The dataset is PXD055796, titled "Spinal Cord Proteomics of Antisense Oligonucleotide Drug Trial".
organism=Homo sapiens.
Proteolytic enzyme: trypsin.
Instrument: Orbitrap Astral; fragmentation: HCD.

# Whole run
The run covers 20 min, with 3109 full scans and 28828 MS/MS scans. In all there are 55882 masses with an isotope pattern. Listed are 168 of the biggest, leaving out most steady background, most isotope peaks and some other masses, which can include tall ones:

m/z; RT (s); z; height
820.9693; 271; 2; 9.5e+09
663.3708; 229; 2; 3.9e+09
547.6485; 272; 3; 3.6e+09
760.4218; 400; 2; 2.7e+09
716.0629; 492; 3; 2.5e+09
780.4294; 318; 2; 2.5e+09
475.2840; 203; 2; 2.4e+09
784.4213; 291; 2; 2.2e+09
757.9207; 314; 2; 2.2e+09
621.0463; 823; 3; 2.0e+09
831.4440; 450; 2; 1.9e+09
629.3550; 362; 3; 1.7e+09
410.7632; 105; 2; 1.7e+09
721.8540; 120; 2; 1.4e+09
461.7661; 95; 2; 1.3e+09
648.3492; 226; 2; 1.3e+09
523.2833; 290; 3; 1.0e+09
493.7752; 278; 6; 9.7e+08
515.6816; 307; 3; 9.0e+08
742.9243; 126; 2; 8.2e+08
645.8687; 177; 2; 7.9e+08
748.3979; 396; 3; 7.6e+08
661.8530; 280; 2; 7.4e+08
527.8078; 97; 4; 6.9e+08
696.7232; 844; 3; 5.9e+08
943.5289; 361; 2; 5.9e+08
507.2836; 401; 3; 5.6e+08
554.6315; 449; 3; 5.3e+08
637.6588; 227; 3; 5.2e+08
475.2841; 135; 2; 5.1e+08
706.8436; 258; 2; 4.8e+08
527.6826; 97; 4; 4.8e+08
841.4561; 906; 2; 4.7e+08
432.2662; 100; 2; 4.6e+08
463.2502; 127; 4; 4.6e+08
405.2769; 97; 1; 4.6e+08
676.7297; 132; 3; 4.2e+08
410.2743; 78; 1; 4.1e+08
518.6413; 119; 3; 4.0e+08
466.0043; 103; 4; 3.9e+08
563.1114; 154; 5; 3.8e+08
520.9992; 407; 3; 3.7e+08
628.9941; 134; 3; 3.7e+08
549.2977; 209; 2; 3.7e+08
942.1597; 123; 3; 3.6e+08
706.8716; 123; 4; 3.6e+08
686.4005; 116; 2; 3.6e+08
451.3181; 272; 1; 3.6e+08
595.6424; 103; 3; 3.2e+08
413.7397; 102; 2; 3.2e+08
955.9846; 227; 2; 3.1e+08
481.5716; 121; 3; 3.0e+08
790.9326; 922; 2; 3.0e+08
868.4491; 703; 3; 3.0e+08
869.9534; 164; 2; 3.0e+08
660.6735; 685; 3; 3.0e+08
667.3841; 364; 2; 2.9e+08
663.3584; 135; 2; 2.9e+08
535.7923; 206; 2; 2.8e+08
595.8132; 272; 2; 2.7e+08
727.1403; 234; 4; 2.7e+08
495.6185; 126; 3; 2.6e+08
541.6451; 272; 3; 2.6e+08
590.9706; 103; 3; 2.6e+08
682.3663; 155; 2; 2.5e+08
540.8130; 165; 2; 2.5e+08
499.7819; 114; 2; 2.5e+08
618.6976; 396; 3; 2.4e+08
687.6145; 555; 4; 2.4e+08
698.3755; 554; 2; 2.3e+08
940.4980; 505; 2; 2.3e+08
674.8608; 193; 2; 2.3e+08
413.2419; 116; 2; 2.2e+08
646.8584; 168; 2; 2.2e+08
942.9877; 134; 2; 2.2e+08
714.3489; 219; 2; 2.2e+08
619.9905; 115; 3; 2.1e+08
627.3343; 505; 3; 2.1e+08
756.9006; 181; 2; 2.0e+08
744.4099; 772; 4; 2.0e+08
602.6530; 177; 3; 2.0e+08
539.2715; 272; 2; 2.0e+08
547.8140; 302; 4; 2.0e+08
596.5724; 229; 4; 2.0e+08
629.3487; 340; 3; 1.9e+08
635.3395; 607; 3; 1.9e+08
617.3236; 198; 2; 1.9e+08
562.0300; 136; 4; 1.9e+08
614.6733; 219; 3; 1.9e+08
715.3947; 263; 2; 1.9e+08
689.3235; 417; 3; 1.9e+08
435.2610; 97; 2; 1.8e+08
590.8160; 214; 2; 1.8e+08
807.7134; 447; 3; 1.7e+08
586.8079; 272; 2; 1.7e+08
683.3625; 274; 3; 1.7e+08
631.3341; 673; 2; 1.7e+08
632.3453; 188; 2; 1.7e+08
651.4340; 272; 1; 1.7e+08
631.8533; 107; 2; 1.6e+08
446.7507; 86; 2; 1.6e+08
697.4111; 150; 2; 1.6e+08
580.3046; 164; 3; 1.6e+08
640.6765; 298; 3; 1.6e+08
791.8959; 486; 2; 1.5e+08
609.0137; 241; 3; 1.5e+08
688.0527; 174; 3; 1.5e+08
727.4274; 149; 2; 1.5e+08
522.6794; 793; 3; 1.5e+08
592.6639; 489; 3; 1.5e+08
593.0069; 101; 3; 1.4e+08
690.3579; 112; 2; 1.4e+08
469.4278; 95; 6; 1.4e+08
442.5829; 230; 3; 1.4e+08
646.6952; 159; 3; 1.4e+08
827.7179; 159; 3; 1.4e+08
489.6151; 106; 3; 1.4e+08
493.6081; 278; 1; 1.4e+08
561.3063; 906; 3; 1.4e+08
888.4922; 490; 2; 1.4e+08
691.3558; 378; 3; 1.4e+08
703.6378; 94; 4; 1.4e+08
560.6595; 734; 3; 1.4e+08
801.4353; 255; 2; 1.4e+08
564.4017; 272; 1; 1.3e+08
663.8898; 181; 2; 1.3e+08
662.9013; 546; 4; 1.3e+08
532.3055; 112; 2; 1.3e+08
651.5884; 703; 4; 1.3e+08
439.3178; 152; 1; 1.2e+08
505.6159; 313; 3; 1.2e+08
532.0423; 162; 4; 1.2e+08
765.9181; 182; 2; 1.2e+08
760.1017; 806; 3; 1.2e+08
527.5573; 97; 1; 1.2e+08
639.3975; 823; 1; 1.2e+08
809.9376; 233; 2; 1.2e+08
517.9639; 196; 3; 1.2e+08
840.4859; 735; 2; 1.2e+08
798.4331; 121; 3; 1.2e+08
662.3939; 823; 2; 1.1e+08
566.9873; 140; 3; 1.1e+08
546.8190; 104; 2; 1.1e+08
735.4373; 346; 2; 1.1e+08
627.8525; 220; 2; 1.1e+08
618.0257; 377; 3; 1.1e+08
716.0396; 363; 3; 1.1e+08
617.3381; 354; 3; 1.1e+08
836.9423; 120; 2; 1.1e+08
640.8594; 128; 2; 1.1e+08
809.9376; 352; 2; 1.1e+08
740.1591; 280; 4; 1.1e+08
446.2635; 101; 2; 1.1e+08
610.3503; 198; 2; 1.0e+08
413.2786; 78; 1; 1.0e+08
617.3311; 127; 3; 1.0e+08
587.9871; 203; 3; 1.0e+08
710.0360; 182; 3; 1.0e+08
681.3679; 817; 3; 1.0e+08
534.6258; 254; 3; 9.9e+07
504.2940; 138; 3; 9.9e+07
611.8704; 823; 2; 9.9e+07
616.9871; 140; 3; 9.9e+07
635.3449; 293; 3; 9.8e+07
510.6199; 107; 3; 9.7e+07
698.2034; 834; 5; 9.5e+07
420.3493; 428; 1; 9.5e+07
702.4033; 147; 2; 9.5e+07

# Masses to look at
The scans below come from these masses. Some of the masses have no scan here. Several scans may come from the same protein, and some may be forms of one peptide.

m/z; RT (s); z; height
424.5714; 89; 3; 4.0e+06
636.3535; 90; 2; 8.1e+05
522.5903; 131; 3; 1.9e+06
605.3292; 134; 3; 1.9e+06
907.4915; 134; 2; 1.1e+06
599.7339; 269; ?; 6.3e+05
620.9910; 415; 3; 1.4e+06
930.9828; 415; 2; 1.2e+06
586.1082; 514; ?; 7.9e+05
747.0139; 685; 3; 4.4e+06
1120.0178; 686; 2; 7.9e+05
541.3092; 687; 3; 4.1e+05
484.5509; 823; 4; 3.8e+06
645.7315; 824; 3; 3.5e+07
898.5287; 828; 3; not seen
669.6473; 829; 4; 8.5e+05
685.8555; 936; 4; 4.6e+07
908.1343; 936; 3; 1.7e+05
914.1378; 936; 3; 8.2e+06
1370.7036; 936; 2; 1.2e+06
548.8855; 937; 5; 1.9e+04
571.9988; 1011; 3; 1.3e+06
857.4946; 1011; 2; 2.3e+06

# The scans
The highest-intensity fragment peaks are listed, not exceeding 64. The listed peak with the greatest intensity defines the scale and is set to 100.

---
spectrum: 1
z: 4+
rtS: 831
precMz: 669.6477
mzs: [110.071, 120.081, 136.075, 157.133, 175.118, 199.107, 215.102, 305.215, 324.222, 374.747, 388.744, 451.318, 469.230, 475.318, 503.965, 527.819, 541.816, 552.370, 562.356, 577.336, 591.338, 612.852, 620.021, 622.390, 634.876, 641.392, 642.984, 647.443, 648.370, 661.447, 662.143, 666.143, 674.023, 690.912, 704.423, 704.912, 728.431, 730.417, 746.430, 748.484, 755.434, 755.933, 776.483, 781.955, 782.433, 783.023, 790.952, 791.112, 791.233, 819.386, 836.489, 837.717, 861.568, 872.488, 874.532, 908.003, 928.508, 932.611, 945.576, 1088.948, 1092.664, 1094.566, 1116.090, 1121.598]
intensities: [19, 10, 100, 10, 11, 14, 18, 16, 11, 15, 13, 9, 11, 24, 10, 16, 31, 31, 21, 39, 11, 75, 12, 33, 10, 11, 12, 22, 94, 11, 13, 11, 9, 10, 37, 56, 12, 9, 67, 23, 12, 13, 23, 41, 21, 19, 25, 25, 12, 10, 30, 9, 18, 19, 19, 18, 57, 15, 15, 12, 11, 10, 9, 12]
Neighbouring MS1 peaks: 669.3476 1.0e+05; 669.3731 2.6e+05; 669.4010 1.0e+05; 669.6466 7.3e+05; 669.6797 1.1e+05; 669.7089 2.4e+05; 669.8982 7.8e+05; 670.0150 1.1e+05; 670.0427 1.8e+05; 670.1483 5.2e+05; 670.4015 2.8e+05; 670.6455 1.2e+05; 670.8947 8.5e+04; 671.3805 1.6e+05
Peak assignments: 110.071 (imm(H)); 136.075 (imm(Y)); 305.215 (intact tag); 324.222 (y3²⁺); 374.747 (y4²⁺); 451.318 (y1); 541.816 (b9²⁺); 577.336 (b10²⁺); 591.338 (b4); 612.852 (b11²⁺); 647.443 (y3); 648.370 (b12²⁺); 690.912 (y10²⁺); 704.423 (b5); 704.912 (b13²⁺); 746.430 (b14-H2O²⁺); 748.484 (y4); 755.434 (b14²⁺); 755.933 (b14²⁺ isotope); 781.955 (b15-H2O²⁺); 790.952 (b15²⁺); 861.568 (y5); 872.488 (b16²⁺); 874.532 (b7); 908.003 (b17²⁺); 932.611 (y6); 945.576 (b8)
Candidate: (tmtpro)-ASAGLLGAHAAAITAYALTLT(-h2o)K(tmtpro) - toss-up, 45%; else (tmtpro)-ASAGLLGAHAAAITAYALT(-h2o)LTK(tmtpro) - long shot, 25%
Protein: Complement C4-A (C4A, P0C0L4) (or a close relative), if the peptide is right

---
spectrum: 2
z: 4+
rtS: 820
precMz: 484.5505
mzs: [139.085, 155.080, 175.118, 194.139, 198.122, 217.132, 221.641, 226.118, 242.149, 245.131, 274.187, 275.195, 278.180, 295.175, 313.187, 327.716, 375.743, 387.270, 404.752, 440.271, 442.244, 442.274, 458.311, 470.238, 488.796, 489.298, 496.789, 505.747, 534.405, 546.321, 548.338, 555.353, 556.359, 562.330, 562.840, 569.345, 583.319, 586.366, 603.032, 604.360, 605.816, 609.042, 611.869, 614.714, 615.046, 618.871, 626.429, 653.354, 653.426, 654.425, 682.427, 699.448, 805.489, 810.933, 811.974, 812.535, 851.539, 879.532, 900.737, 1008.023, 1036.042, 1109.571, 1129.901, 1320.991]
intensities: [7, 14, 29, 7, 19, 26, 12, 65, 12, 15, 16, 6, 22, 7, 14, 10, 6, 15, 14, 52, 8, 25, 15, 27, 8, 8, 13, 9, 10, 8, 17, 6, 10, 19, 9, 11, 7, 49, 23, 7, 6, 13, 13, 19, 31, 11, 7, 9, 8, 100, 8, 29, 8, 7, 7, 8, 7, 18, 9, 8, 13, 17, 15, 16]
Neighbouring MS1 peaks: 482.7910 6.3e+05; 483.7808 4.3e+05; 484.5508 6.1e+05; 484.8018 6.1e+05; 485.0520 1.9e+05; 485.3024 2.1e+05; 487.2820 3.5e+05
Peak assignments: 155.080 (internal-PG); 175.118 (y1); 194.139 (y3²⁺); 221.641 (b1²⁺); 226.118 (internal-PGA); 242.149 (internal-LQ); 274.187 (y2); 278.180 (b2²⁺); 313.187 (internal-LQA); 327.716 (b3²⁺); 387.270 (y3); 404.752 (b5²⁺); 440.271 (b6²⁺); 442.274 (b1); 458.311 (y4); 470.238 (internal-PGAPF); 488.796 (b7²⁺); 489.298 (b7²⁺ isotope); 555.353 (b2); 562.330 (b8²⁺); 569.345 (y5-NH3); 583.319 (internal-PGAPFL); 586.366 (y5); 618.871 (b9²⁺); 626.429 (a3); 654.425 (b3); 682.427 (y6-NH3); 699.448 (y6); 812.535 (y7); 851.539 (a6); 879.532 (b6)
Candidate: (tmtpro)-HLVPGAPFLLQALVR - near certain, 99%
Protein: Complement C4-A (C4A, P0C0L4) (or a close relative)

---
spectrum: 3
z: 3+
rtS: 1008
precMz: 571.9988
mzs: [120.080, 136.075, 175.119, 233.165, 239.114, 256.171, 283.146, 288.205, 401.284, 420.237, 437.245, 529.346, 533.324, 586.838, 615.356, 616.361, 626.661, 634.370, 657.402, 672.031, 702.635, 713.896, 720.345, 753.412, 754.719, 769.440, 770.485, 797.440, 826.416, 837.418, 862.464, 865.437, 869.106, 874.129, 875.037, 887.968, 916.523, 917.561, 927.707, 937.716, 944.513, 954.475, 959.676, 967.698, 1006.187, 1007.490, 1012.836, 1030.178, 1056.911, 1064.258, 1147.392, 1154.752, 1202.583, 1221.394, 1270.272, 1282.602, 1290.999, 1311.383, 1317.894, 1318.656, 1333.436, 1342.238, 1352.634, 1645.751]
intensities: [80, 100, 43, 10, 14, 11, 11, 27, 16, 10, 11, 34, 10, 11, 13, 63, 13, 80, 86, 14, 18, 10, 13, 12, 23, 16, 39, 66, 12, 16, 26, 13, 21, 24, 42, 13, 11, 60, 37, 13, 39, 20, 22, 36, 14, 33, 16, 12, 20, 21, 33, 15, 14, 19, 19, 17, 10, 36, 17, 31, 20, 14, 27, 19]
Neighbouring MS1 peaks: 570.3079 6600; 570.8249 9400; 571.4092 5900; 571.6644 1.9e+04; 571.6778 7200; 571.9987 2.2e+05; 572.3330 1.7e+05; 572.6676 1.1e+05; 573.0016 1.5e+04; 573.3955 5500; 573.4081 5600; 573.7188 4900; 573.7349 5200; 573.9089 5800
Peak assignments: 120.080 (imm(F)); 136.075 (imm(Y)); 175.119 (y1); 288.205 (y2); 401.284 (y3); 420.237 (b1); 529.346 (y4); 533.324 (b2); 616.361 (b3-H2O); 634.370 (b3); 657.402 (y5); 769.440 (a4); 770.485 (y6); 797.440 (b4); 917.561 (y7); 944.513 (b5)
Candidate: (tmtpro)-DITYFIQQLLR - near certain, 99%
Protein: Actin-related protein 3 (ACTR3, P61158) (or a close relative)

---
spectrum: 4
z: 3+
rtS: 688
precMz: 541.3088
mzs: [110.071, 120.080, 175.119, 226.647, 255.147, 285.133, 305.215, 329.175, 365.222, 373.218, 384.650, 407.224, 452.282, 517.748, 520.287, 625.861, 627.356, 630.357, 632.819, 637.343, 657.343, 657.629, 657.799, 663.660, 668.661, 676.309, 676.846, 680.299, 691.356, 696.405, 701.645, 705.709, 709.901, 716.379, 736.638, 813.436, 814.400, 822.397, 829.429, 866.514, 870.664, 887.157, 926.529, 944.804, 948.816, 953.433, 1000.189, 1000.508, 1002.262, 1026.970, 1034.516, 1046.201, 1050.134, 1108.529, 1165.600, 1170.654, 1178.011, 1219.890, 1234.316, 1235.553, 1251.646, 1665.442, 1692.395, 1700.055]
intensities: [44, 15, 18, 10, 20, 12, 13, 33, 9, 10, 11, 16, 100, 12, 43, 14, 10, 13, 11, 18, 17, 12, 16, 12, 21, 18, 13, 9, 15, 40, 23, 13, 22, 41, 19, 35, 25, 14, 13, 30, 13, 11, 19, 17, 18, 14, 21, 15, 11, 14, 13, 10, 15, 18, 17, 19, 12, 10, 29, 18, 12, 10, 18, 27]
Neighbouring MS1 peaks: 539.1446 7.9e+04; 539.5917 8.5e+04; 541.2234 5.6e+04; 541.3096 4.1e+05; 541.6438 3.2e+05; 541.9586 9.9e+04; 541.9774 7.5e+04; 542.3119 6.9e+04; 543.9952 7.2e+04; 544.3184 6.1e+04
Peak assignments: 110.071 (imm(H)); 120.080 (imm(F)); 175.119 (y1); 255.147 (y2-NH3); 305.215 (intact tag); 329.175 (y5²⁺); 373.218 (y3); 407.224 (y7²⁺); 452.282 (b1); 520.287 (y4); 657.343 (y5); 696.405 (b3); 813.436 (y7); 866.514 (b5); 926.529 (y8); 1170.654 (y10)
Candidate: (tmtpro)-FPFLGVHFTPR - near certain, 99%
Protein: L-2-hydroxyglutarate dehydrogenase, mitochondrial (L2HGDH, Q9H9P8)

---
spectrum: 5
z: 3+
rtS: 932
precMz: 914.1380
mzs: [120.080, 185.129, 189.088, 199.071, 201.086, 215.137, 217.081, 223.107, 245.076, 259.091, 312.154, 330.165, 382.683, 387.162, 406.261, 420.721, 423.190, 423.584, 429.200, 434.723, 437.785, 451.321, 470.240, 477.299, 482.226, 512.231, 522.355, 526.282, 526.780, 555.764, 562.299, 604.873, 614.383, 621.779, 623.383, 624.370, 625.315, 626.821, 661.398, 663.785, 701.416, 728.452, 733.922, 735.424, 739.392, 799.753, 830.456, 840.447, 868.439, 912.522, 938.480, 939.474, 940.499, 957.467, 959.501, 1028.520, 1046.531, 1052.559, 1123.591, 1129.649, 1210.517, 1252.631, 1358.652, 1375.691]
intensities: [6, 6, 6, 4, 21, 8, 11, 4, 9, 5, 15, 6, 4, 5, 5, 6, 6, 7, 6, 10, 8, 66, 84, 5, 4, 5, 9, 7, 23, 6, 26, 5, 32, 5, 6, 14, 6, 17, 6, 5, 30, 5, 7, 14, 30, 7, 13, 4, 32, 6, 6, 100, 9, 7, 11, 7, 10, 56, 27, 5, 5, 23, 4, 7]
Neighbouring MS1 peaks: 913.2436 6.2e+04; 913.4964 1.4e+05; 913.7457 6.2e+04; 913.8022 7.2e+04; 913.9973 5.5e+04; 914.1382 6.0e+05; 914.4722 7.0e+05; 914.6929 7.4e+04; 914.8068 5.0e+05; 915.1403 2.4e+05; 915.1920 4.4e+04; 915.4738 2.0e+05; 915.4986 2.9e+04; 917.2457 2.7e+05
Peak assignments: 120.080 (imm(F)); 185.129 (internal-AI); 189.088 (internal-DT-CO); 199.071 (internal-DT-H2O); 201.086 (internal-EA); 215.137 (internal-TL); 217.081 (internal-DT); 245.076 (internal-DE); 259.091 (internal-EE); 312.154 (internal-LDT-H2O); 330.165 (internal-LDT); 406.261 (b1); 429.200 (internal-DEAI); 451.321 (y1); 477.299 (b2); 614.383 (y2); 624.370 (b3); 701.416 (y3); 739.392 (b4); 830.456 (y4); 840.447 (a5); 868.439 (b5); 939.474 (b6); 959.501 (y5); 1028.520 (y6-H2O); 1046.531 (y6); 1052.559 (b7); 1123.591 (b8); 1252.631 (b9); 1358.652 (y9-NH3); 1375.691 (y9)
Candidate: (tmtpro)-TAFDEAIAELDTLSEESYK(tmtpro) - near certain, 99%
Protein: 14-3-3 protein zeta/delta (YWHAZ, P63104)

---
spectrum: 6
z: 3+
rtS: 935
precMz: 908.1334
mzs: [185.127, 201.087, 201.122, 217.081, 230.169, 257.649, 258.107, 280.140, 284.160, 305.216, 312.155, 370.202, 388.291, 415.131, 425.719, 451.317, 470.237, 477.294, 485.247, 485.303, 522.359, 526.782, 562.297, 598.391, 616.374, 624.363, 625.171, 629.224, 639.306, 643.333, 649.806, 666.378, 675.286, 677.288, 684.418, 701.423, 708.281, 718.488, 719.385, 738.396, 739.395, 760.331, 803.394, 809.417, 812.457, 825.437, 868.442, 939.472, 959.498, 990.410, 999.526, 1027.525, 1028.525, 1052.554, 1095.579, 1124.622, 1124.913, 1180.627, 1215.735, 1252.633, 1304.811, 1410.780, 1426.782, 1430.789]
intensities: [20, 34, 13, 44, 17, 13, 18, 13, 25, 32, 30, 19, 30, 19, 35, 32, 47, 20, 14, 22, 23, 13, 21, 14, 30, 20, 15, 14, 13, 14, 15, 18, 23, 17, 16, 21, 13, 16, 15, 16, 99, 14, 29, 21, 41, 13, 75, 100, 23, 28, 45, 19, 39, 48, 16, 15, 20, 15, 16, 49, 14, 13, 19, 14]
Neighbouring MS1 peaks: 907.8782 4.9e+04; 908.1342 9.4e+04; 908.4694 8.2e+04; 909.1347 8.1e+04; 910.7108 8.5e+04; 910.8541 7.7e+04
Relative to scan 5, this peptide measures about 18.01 Da lighter. Shared peaks include scan 5's b4, b5, b6, b7, b9, y1, y3 and y5. Moved by the same mass: scan 5's y6 to 1028.525.
Peak assignments: 284.160 (internal-TLS(-h2o)); 305.216 (intact tag); 312.155 (internal-LS(-h2o)E); 451.317 (y1); 477.294 (b2); 562.297 (y7-H2O²⁺); 624.363 (b3); 701.423 (y3); 739.395 (b4); 812.457 (y4-H2O); 868.442 (b5); 939.472 (b6); 959.498 (y5); 1028.525 (y6); 1052.554 (b7); 1252.633 (b9)
Candidate: (tmtpro)-TAFDEAIAELDTLS(-h2o)EESYK(tmtpro) - toss-up, 60%; else (tmtpro)-TAFDEAIAELDTLSEE(-h2o)SYK(tmtpro) - long shot, 20%
Protein: 14-3-3 protein zeta/delta (YWHAZ, P63104)

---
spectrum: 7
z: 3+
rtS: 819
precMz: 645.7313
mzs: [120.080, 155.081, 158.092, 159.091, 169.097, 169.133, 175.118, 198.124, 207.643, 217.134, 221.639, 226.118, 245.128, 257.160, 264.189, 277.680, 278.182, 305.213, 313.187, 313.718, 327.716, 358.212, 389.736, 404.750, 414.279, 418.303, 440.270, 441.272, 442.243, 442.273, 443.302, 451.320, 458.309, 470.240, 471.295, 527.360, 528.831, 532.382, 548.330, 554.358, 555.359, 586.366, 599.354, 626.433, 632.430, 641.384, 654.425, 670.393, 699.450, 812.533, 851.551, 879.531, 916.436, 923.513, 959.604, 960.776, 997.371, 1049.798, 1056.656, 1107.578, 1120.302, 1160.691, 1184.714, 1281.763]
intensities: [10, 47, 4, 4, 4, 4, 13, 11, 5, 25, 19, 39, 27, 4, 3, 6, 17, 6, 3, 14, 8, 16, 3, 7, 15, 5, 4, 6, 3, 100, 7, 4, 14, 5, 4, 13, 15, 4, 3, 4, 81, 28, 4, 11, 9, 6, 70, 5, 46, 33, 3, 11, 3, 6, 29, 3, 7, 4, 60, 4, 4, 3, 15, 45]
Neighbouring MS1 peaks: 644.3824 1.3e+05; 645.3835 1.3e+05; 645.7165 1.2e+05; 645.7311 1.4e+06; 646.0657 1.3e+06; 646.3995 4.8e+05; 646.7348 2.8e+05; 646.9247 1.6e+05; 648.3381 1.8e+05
The same neutral mass as scan 2, at another charge and at about the same time. Shared peaks include that scan's b5²⁺, b6, b6²⁺, y1, y4, y5, y6 and y7.
Peak assignments: 120.080 (imm(F)); 155.081 (internal-PG); 158.092 (y1-NH3); 169.097 (internal-AP); 175.118 (y1); 217.134 (internal-PF-CO); 221.639 (b1²⁺); 226.118 (internal-PGA); 245.128 (internal-PF); 257.160 (y2-NH3); 278.182 (b2²⁺); 305.213 (intact tag); 313.187 (internal-LQA); 327.716 (b3²⁺); 358.212 (internal-PFL); 404.750 (b5²⁺); 414.279 (a1); 440.270 (b6²⁺); 442.273 (b1); 458.309 (y4); 470.240 (internal-PGAPF); 471.295 (internal-PFLL); 527.360 (a2); 528.831 (y9²⁺); 555.359 (b2); 586.366 (y5); 599.354 (internal-PFLLQ); 626.433 (a3); 641.384 (y12²⁺); 654.425 (b3); 670.393 (internal-PFLLQA); 699.450 (y6); 812.533 (y7); 879.531 (b6); 959.604 (y8); 1056.656 (y9); 1184.714 (y11); 1281.763 (y12)
Candidate: (tmtpro)-HLVPGAPFLLQALVR - near certain, 99%
Protein: Complement C4-A (C4A, P0C0L4) (or a close relative)

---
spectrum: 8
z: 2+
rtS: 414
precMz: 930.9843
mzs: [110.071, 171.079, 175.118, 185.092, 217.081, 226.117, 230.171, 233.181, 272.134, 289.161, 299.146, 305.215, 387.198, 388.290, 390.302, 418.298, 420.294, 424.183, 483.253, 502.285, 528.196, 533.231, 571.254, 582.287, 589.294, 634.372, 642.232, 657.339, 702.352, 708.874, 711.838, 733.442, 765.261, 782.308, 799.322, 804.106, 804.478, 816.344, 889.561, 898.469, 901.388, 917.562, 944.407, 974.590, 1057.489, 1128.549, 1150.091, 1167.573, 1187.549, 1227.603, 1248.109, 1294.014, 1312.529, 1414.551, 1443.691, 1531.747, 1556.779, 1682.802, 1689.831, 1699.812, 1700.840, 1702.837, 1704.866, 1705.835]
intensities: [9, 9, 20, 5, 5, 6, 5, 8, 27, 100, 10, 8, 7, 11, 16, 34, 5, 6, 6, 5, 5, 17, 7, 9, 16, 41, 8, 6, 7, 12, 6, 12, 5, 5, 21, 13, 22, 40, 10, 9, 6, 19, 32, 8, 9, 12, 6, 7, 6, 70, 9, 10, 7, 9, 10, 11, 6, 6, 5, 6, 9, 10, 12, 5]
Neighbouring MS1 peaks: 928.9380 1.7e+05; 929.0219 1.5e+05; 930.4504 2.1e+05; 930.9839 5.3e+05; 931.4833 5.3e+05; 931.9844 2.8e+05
Peak assignments: 175.118 (y1); 217.081 (internal-TD); 226.117 (internal-GAP); 272.134 (y2-NH3); 289.161 (y2); 305.215 (intact tag); 390.302 (a1); 418.298 (b1); 528.196 (internal-PGEED); 533.231 (y4); 634.372 (b3); 642.232 (internal-PGEEDN); 733.442 (b4); 799.322 (y7-NH3); 804.478 (b5); 816.344 (y7); 889.561 (a6); 917.562 (b6); 944.407 (y9); 974.590 (b7); 1057.489 (y10); 1227.603 (y12)
Candidate: (tmtpro)-LTDVAIGAPGEEDNR - near certain, 99%
Protein: Integrin alpha-M (ITGAM, P11215)

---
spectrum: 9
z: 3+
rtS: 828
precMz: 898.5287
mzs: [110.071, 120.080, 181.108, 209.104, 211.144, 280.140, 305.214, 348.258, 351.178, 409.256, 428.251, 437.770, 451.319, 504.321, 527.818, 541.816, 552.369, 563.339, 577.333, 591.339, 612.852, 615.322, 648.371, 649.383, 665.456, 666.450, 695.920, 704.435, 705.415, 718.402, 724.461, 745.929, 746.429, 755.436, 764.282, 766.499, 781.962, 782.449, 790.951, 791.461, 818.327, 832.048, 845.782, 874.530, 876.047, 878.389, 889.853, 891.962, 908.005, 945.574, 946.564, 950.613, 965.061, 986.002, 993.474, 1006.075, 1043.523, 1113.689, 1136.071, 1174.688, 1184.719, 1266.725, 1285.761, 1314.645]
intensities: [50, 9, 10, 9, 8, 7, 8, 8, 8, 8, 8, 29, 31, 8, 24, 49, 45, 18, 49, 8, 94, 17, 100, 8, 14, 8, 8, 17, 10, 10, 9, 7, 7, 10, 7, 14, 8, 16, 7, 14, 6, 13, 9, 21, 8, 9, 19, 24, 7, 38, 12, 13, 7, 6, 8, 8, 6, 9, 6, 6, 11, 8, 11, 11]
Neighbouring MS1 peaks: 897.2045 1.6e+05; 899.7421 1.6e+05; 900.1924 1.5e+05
Peak assignments: 110.071 (imm(H)); 181.108 (internal-AH-CO); 209.104 (internal-AH); 280.140 (internal-AHA); 305.214 (intact tag); 348.258 (a1); 351.178 (internal-AHAA); 451.319 (y1); 541.816 (b9²⁺); 552.369 (y2); 577.333 (b10²⁺); 591.339 (b4); 612.852 (b11²⁺); 648.371 (b12²⁺); 665.456 (y3); 695.920 (b13-H2O²⁺); 704.435 (b5); 746.429 (b14-H2O²⁺); 755.436 (b14²⁺); 766.499 (y4); 781.962 (b15-H2O²⁺); 790.951 (b15²⁺); 874.530 (b7); 908.005 (b17²⁺); 945.574 (b8); 950.613 (y6); 1006.075 (b19-H2O²⁺); 1113.689 (y7); 1184.719 (y8); 1285.761 (y9)
Candidate: (tmtpro)-ASAGLLGAHAAAITAYALTLTK(tmtpro) - near certain, 99%
Protein: Complement C4-A (C4A, P0C0L4) (or a close relative)

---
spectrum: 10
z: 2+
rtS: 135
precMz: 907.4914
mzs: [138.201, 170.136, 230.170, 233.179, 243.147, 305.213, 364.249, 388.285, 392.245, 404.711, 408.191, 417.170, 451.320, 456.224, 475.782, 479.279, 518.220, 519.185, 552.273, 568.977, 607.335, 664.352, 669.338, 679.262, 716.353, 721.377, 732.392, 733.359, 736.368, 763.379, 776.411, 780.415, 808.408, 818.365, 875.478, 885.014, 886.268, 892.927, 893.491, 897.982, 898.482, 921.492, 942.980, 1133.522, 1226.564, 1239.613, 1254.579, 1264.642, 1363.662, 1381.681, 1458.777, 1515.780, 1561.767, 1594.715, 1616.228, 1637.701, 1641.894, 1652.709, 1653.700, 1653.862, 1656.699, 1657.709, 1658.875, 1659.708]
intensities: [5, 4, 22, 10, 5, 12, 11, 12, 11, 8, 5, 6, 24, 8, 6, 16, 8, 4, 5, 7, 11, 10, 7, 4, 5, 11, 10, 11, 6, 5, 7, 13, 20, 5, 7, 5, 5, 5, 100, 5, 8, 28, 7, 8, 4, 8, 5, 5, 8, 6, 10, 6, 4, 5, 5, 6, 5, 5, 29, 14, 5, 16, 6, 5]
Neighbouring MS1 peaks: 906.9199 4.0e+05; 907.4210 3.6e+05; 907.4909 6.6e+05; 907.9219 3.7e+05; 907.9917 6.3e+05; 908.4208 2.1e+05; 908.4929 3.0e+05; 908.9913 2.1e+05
Peak assignments: 305.213 (intact tag); 364.249 (a1); 392.245 (b1); 451.320 (y1); 479.279 (b2); 607.335 (b3); 664.352 (b4); 721.377 (b5); 780.415 (a6); 808.408 (b6); 875.478 (y5-H2O); 893.491 (y5); 898.482 (parent-H2O²⁺); 921.492 (b7); 1363.662 (b11)
Candidate: (tmtpro)-SSQGGSLPSEEK(tmtpro) - near certain, 99%
Protein: Secretogranin-1 (CHGB, P05060)

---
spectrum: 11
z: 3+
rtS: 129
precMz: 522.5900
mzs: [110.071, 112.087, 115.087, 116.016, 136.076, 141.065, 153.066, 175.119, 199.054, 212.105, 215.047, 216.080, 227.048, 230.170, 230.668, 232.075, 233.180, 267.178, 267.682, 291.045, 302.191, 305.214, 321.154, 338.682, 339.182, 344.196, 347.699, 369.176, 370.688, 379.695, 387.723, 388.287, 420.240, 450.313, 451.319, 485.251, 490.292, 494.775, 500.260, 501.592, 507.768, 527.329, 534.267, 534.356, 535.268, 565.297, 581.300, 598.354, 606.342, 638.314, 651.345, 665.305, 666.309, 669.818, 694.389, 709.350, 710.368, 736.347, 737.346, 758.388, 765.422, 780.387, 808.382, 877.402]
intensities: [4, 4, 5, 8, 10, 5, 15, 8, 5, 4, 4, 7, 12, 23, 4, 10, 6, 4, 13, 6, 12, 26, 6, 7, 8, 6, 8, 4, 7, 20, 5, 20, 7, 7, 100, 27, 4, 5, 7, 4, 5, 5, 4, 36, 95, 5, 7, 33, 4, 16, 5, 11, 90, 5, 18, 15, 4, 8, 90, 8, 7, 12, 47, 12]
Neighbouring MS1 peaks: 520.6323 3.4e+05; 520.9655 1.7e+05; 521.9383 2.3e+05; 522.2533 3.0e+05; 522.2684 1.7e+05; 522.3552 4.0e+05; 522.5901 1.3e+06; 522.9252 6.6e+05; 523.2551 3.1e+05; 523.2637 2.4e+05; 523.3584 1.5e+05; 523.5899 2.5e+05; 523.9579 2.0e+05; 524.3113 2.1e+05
Peak assignments: 232.075 (internal-AC(cam)); 305.214 (intact tag); 347.699 (y3-CH4SO²⁺); 379.695 (y3²⁺); 420.240 (b1); 451.319 (y1); 534.356 (y2-CH4SO); 535.268 (b2); 598.354 (y2); 638.314 (a3); 666.309 (b3); 694.389 (y3-CH4SO); 709.350 (a4); 737.346 (b4); 758.388 (y3); 765.422 (y4-CH4SO); 780.387 (a5); 808.382 (b5)
Candidate: (tmtpro)-DDMAAC(cam)M(ox)K(tmtpro) - near certain, 99%
Protein: 14-3-3 protein zeta/delta (YWHAZ, P63104)

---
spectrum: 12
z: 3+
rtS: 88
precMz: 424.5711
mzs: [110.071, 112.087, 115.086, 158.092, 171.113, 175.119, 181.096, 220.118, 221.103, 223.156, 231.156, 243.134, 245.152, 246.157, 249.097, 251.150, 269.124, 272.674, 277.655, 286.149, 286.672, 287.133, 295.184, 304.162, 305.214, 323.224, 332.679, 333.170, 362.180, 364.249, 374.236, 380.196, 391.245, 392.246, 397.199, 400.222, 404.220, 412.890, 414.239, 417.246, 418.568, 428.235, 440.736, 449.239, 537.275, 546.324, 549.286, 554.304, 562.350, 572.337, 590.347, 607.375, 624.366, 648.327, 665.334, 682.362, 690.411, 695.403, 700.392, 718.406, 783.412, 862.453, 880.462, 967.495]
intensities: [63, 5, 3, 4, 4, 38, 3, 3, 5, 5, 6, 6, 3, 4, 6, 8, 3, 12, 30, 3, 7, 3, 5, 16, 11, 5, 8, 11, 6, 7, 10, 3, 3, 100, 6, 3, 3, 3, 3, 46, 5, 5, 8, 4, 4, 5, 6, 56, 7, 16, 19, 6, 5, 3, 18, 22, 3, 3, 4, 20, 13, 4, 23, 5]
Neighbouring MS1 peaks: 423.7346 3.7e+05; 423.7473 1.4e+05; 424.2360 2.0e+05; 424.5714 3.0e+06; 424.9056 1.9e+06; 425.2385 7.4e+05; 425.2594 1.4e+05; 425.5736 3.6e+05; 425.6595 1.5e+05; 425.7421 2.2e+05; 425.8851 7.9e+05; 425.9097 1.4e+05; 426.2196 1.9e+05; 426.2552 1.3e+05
Peak assignments: 110.071 (imm(H)); 112.087 (imm(R-NH3)); 158.092 (y1-NH3); 175.119 (y1); 223.156 (internal-HL-CO); 243.134 (internal-LE); 251.150 (internal-HL); 277.655 (y4²⁺); 286.149 (y2-H2O); 287.133 (y2-NH3); 304.162 (y2); 305.214 (intact tag); 332.679 (y5-H2O²⁺); 333.170 (y5-NH3²⁺); 364.249 (a1); 392.246 (b1); 400.222 (y3-NH3); 417.246 (y3); 418.568 (parent-H2O³⁺); 428.235 (b5²⁺); 440.736 (y7²⁺); 537.275 (y4-NH3); 554.304 (y4); 562.350 (a3); 572.337 (b3-H2O); 590.347 (b3); 665.334 (y5-NH3); 682.362 (y5); 690.411 (a4); 700.392 (b4-H2O); 718.406 (b4); 783.412 (y6); 862.453 (y7-H2O); 880.462 (y7)
Candidate: (tmtpro)-SPTQHLER - near certain, 99%
Protein: CYFIP-related Rac1 interactor B (CYRIB, Q9NUQ9)

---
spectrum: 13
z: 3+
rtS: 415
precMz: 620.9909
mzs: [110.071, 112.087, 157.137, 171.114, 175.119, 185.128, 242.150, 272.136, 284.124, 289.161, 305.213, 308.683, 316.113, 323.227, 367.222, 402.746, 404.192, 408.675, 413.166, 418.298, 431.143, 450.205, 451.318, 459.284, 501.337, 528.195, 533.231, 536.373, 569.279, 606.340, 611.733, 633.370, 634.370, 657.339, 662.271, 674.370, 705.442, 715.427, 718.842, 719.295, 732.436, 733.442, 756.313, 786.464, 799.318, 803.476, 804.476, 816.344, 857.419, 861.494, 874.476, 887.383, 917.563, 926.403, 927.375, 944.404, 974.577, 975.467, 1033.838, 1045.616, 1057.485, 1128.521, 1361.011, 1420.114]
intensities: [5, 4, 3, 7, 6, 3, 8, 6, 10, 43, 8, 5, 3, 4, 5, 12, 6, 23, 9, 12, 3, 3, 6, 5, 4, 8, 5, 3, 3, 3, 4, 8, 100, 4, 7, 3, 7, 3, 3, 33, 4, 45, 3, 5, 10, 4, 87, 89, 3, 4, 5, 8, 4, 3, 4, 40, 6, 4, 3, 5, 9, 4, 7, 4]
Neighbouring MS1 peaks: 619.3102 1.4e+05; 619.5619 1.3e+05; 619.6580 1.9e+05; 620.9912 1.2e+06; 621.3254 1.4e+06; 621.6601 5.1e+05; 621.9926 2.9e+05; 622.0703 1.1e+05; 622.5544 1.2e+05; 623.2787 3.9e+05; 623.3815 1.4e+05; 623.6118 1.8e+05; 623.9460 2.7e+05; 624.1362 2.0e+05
Same neutral mass as scan 8, at another charge and at about the same time. Shared peaks include that scan's b6, b7, y1, y2, y4, y7, y9 and y10.
Peak assignments: 112.087 (imm(R-NH3)); 171.114 (internal-VA); 175.119 (y1); 185.128 (internal-AI); 242.150 (internal-AIG); 272.136 (y2-NH3); 284.124 (internal-PGE); 289.161 (y2); 305.213 (intact tag); 316.113 (internal-GEE); 404.192 (y3); 408.675 (y7²⁺); 413.166 (internal-PGEE); 418.298 (b1); 431.143 (internal-GEED); 501.337 (b2-H2O); 528.195 (internal-PGEED); 533.231 (y4); 634.370 (b3); 662.271 (y5); 705.442 (a4); 715.427 (b4-H2O); 719.295 (y6); 733.442 (b4); 786.464 (b5-H2O); 799.318 (y7-NH3); 804.476 (b5); 816.344 (y7); 887.383 (y8); 917.563 (b6); 926.403 (y9-H2O); 927.375 (y9-NH3); 944.404 (y9); 974.577 (b7); 1045.616 (b8); 1057.485 (y10); 1128.521 (y11)
Candidate: (tmtpro)-LTDVAIGAPGEEDNR - near certain, 99%
Protein: Integrin alpha-M (ITGAM, P11215)

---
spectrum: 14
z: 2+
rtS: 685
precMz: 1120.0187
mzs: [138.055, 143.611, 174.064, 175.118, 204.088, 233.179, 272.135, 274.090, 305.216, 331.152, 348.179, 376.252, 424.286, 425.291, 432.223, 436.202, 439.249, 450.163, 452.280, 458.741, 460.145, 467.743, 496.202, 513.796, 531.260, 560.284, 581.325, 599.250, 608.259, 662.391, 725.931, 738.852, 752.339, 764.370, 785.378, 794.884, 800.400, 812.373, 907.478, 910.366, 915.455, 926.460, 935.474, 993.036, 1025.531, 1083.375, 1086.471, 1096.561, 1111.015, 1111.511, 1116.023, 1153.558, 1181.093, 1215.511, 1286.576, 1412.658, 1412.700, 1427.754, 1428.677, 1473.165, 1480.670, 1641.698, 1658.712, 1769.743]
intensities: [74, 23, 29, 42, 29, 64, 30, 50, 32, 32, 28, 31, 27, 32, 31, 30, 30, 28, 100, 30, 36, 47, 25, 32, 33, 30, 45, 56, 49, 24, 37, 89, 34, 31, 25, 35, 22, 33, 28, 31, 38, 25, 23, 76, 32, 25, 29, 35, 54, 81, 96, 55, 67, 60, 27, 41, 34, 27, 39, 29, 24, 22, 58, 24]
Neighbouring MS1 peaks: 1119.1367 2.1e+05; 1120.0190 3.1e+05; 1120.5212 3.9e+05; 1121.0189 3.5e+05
Peak assignments: 175.118 (y1); 272.135 (y2-NH3); 305.216 (intact tag); 424.286 (a1); 452.280 (b1); 581.325 (b2); 812.373 (y6); 1086.471 (b6); 1111.015 (parent-H2O²⁺); 1111.511 (parent-NH3²⁺); 1153.558 (y9); 1215.511 (b7); 1480.670 (y12-H2O); 1641.698 (y13-NH3); 1658.712 (y13); 1769.743 (y14-H2O)
Candidate: (tmtpro)-FEC(cam)SEEEVLSC(cam)LYNR - very likely, 90%
Protein: 5'-AMP-activated protein kinase catalytic subunit alpha-1 (PRKAA1, Q13131)

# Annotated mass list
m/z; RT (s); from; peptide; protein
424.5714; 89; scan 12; (tmtpro)-SPTQHLER; CYRIB
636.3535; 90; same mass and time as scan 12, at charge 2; (tmtpro)-SPTQHLER; CYRIB
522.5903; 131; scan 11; (tmtpro)-DDMAAC(cam)M(ox)K(tmtpro); YWHAZ
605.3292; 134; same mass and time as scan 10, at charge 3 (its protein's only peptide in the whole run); (tmtpro)-SSQGGSLPSEEK(tmtpro); CHGB (rests on one peptide)
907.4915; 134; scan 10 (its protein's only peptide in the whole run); (tmtpro)-SSQGGSLPSEEK(tmtpro); CHGB (rests on one peptide)
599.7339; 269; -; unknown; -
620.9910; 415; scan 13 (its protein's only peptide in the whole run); (tmtpro)-LTDVAIGAPGEEDNR; ITGAM (rests on one peptide)
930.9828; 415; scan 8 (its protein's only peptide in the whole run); (tmtpro)-LTDVAIGAPGEEDNR; ITGAM (rests on one peptide)
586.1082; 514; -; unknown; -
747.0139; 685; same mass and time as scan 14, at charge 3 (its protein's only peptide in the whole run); (tmtpro)-FEC(cam)SEEEVLSC(cam)LYNR; PRKAA1 (rests on one peptide)
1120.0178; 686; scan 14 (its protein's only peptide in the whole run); (tmtpro)-FEC(cam)SEEEVLSC(cam)LYNR; PRKAA1 (rests on one peptide)
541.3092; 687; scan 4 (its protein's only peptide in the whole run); (tmtpro)-FPFLGVHFTPR; L2HGDH (rests on one peptide)
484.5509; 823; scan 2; (tmtpro)-HLVPGAPFLLQALVR; C4A (or a close relative)
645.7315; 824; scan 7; (tmtpro)-HLVPGAPFLLQALVR; C4A (or a close relative)
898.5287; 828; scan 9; (tmtpro)-ASAGLLGAHAAAITAYALTLTK(tmtpro); C4A (or a close relative)
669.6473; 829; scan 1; (tmtpro)-ASAGLLGAHAAAITAYALTLT(-h2o)K(tmtpro) (only a guess); C4A (or a close relative), if the peptide is right
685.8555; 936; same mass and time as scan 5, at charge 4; (tmtpro)-TAFDEAIAELDTLSEESYK(tmtpro); YWHAZ
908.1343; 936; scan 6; (tmtpro)-TAFDEAIAELDTLS(-h2o)EESYK(tmtpro) (site uncertain); YWHAZ
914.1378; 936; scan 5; (tmtpro)-TAFDEAIAELDTLSEESYK(tmtpro); YWHAZ
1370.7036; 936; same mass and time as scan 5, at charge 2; (tmtpro)-TAFDEAIAELDTLSEESYK(tmtpro); YWHAZ
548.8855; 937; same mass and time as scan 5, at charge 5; (tmtpro)-TAFDEAIAELDTLSEESYK(tmtpro); YWHAZ
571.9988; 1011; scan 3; (tmtpro)-DITYFIQQLLR; ACTR3 (or a close relative)
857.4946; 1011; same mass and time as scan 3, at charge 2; (tmtpro)-DITYFIQQLLR; ACTR3 (or a close relative)

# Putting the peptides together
- Scans 2, 7 and 9: 2 peptides of Complement C4-A (C4A, P0C0L4). These scans cover residues 377-391 and 1183-1204 of its 1744 residues. Each could also come from a close relative. Scan 1 may belong here too.
- Scans 5, 6 and 11: 2 peptides of 14-3-3 protein zeta/delta (YWHAZ, P63104). These scans cover residues 20-27 and 194-212 of its 245 residues.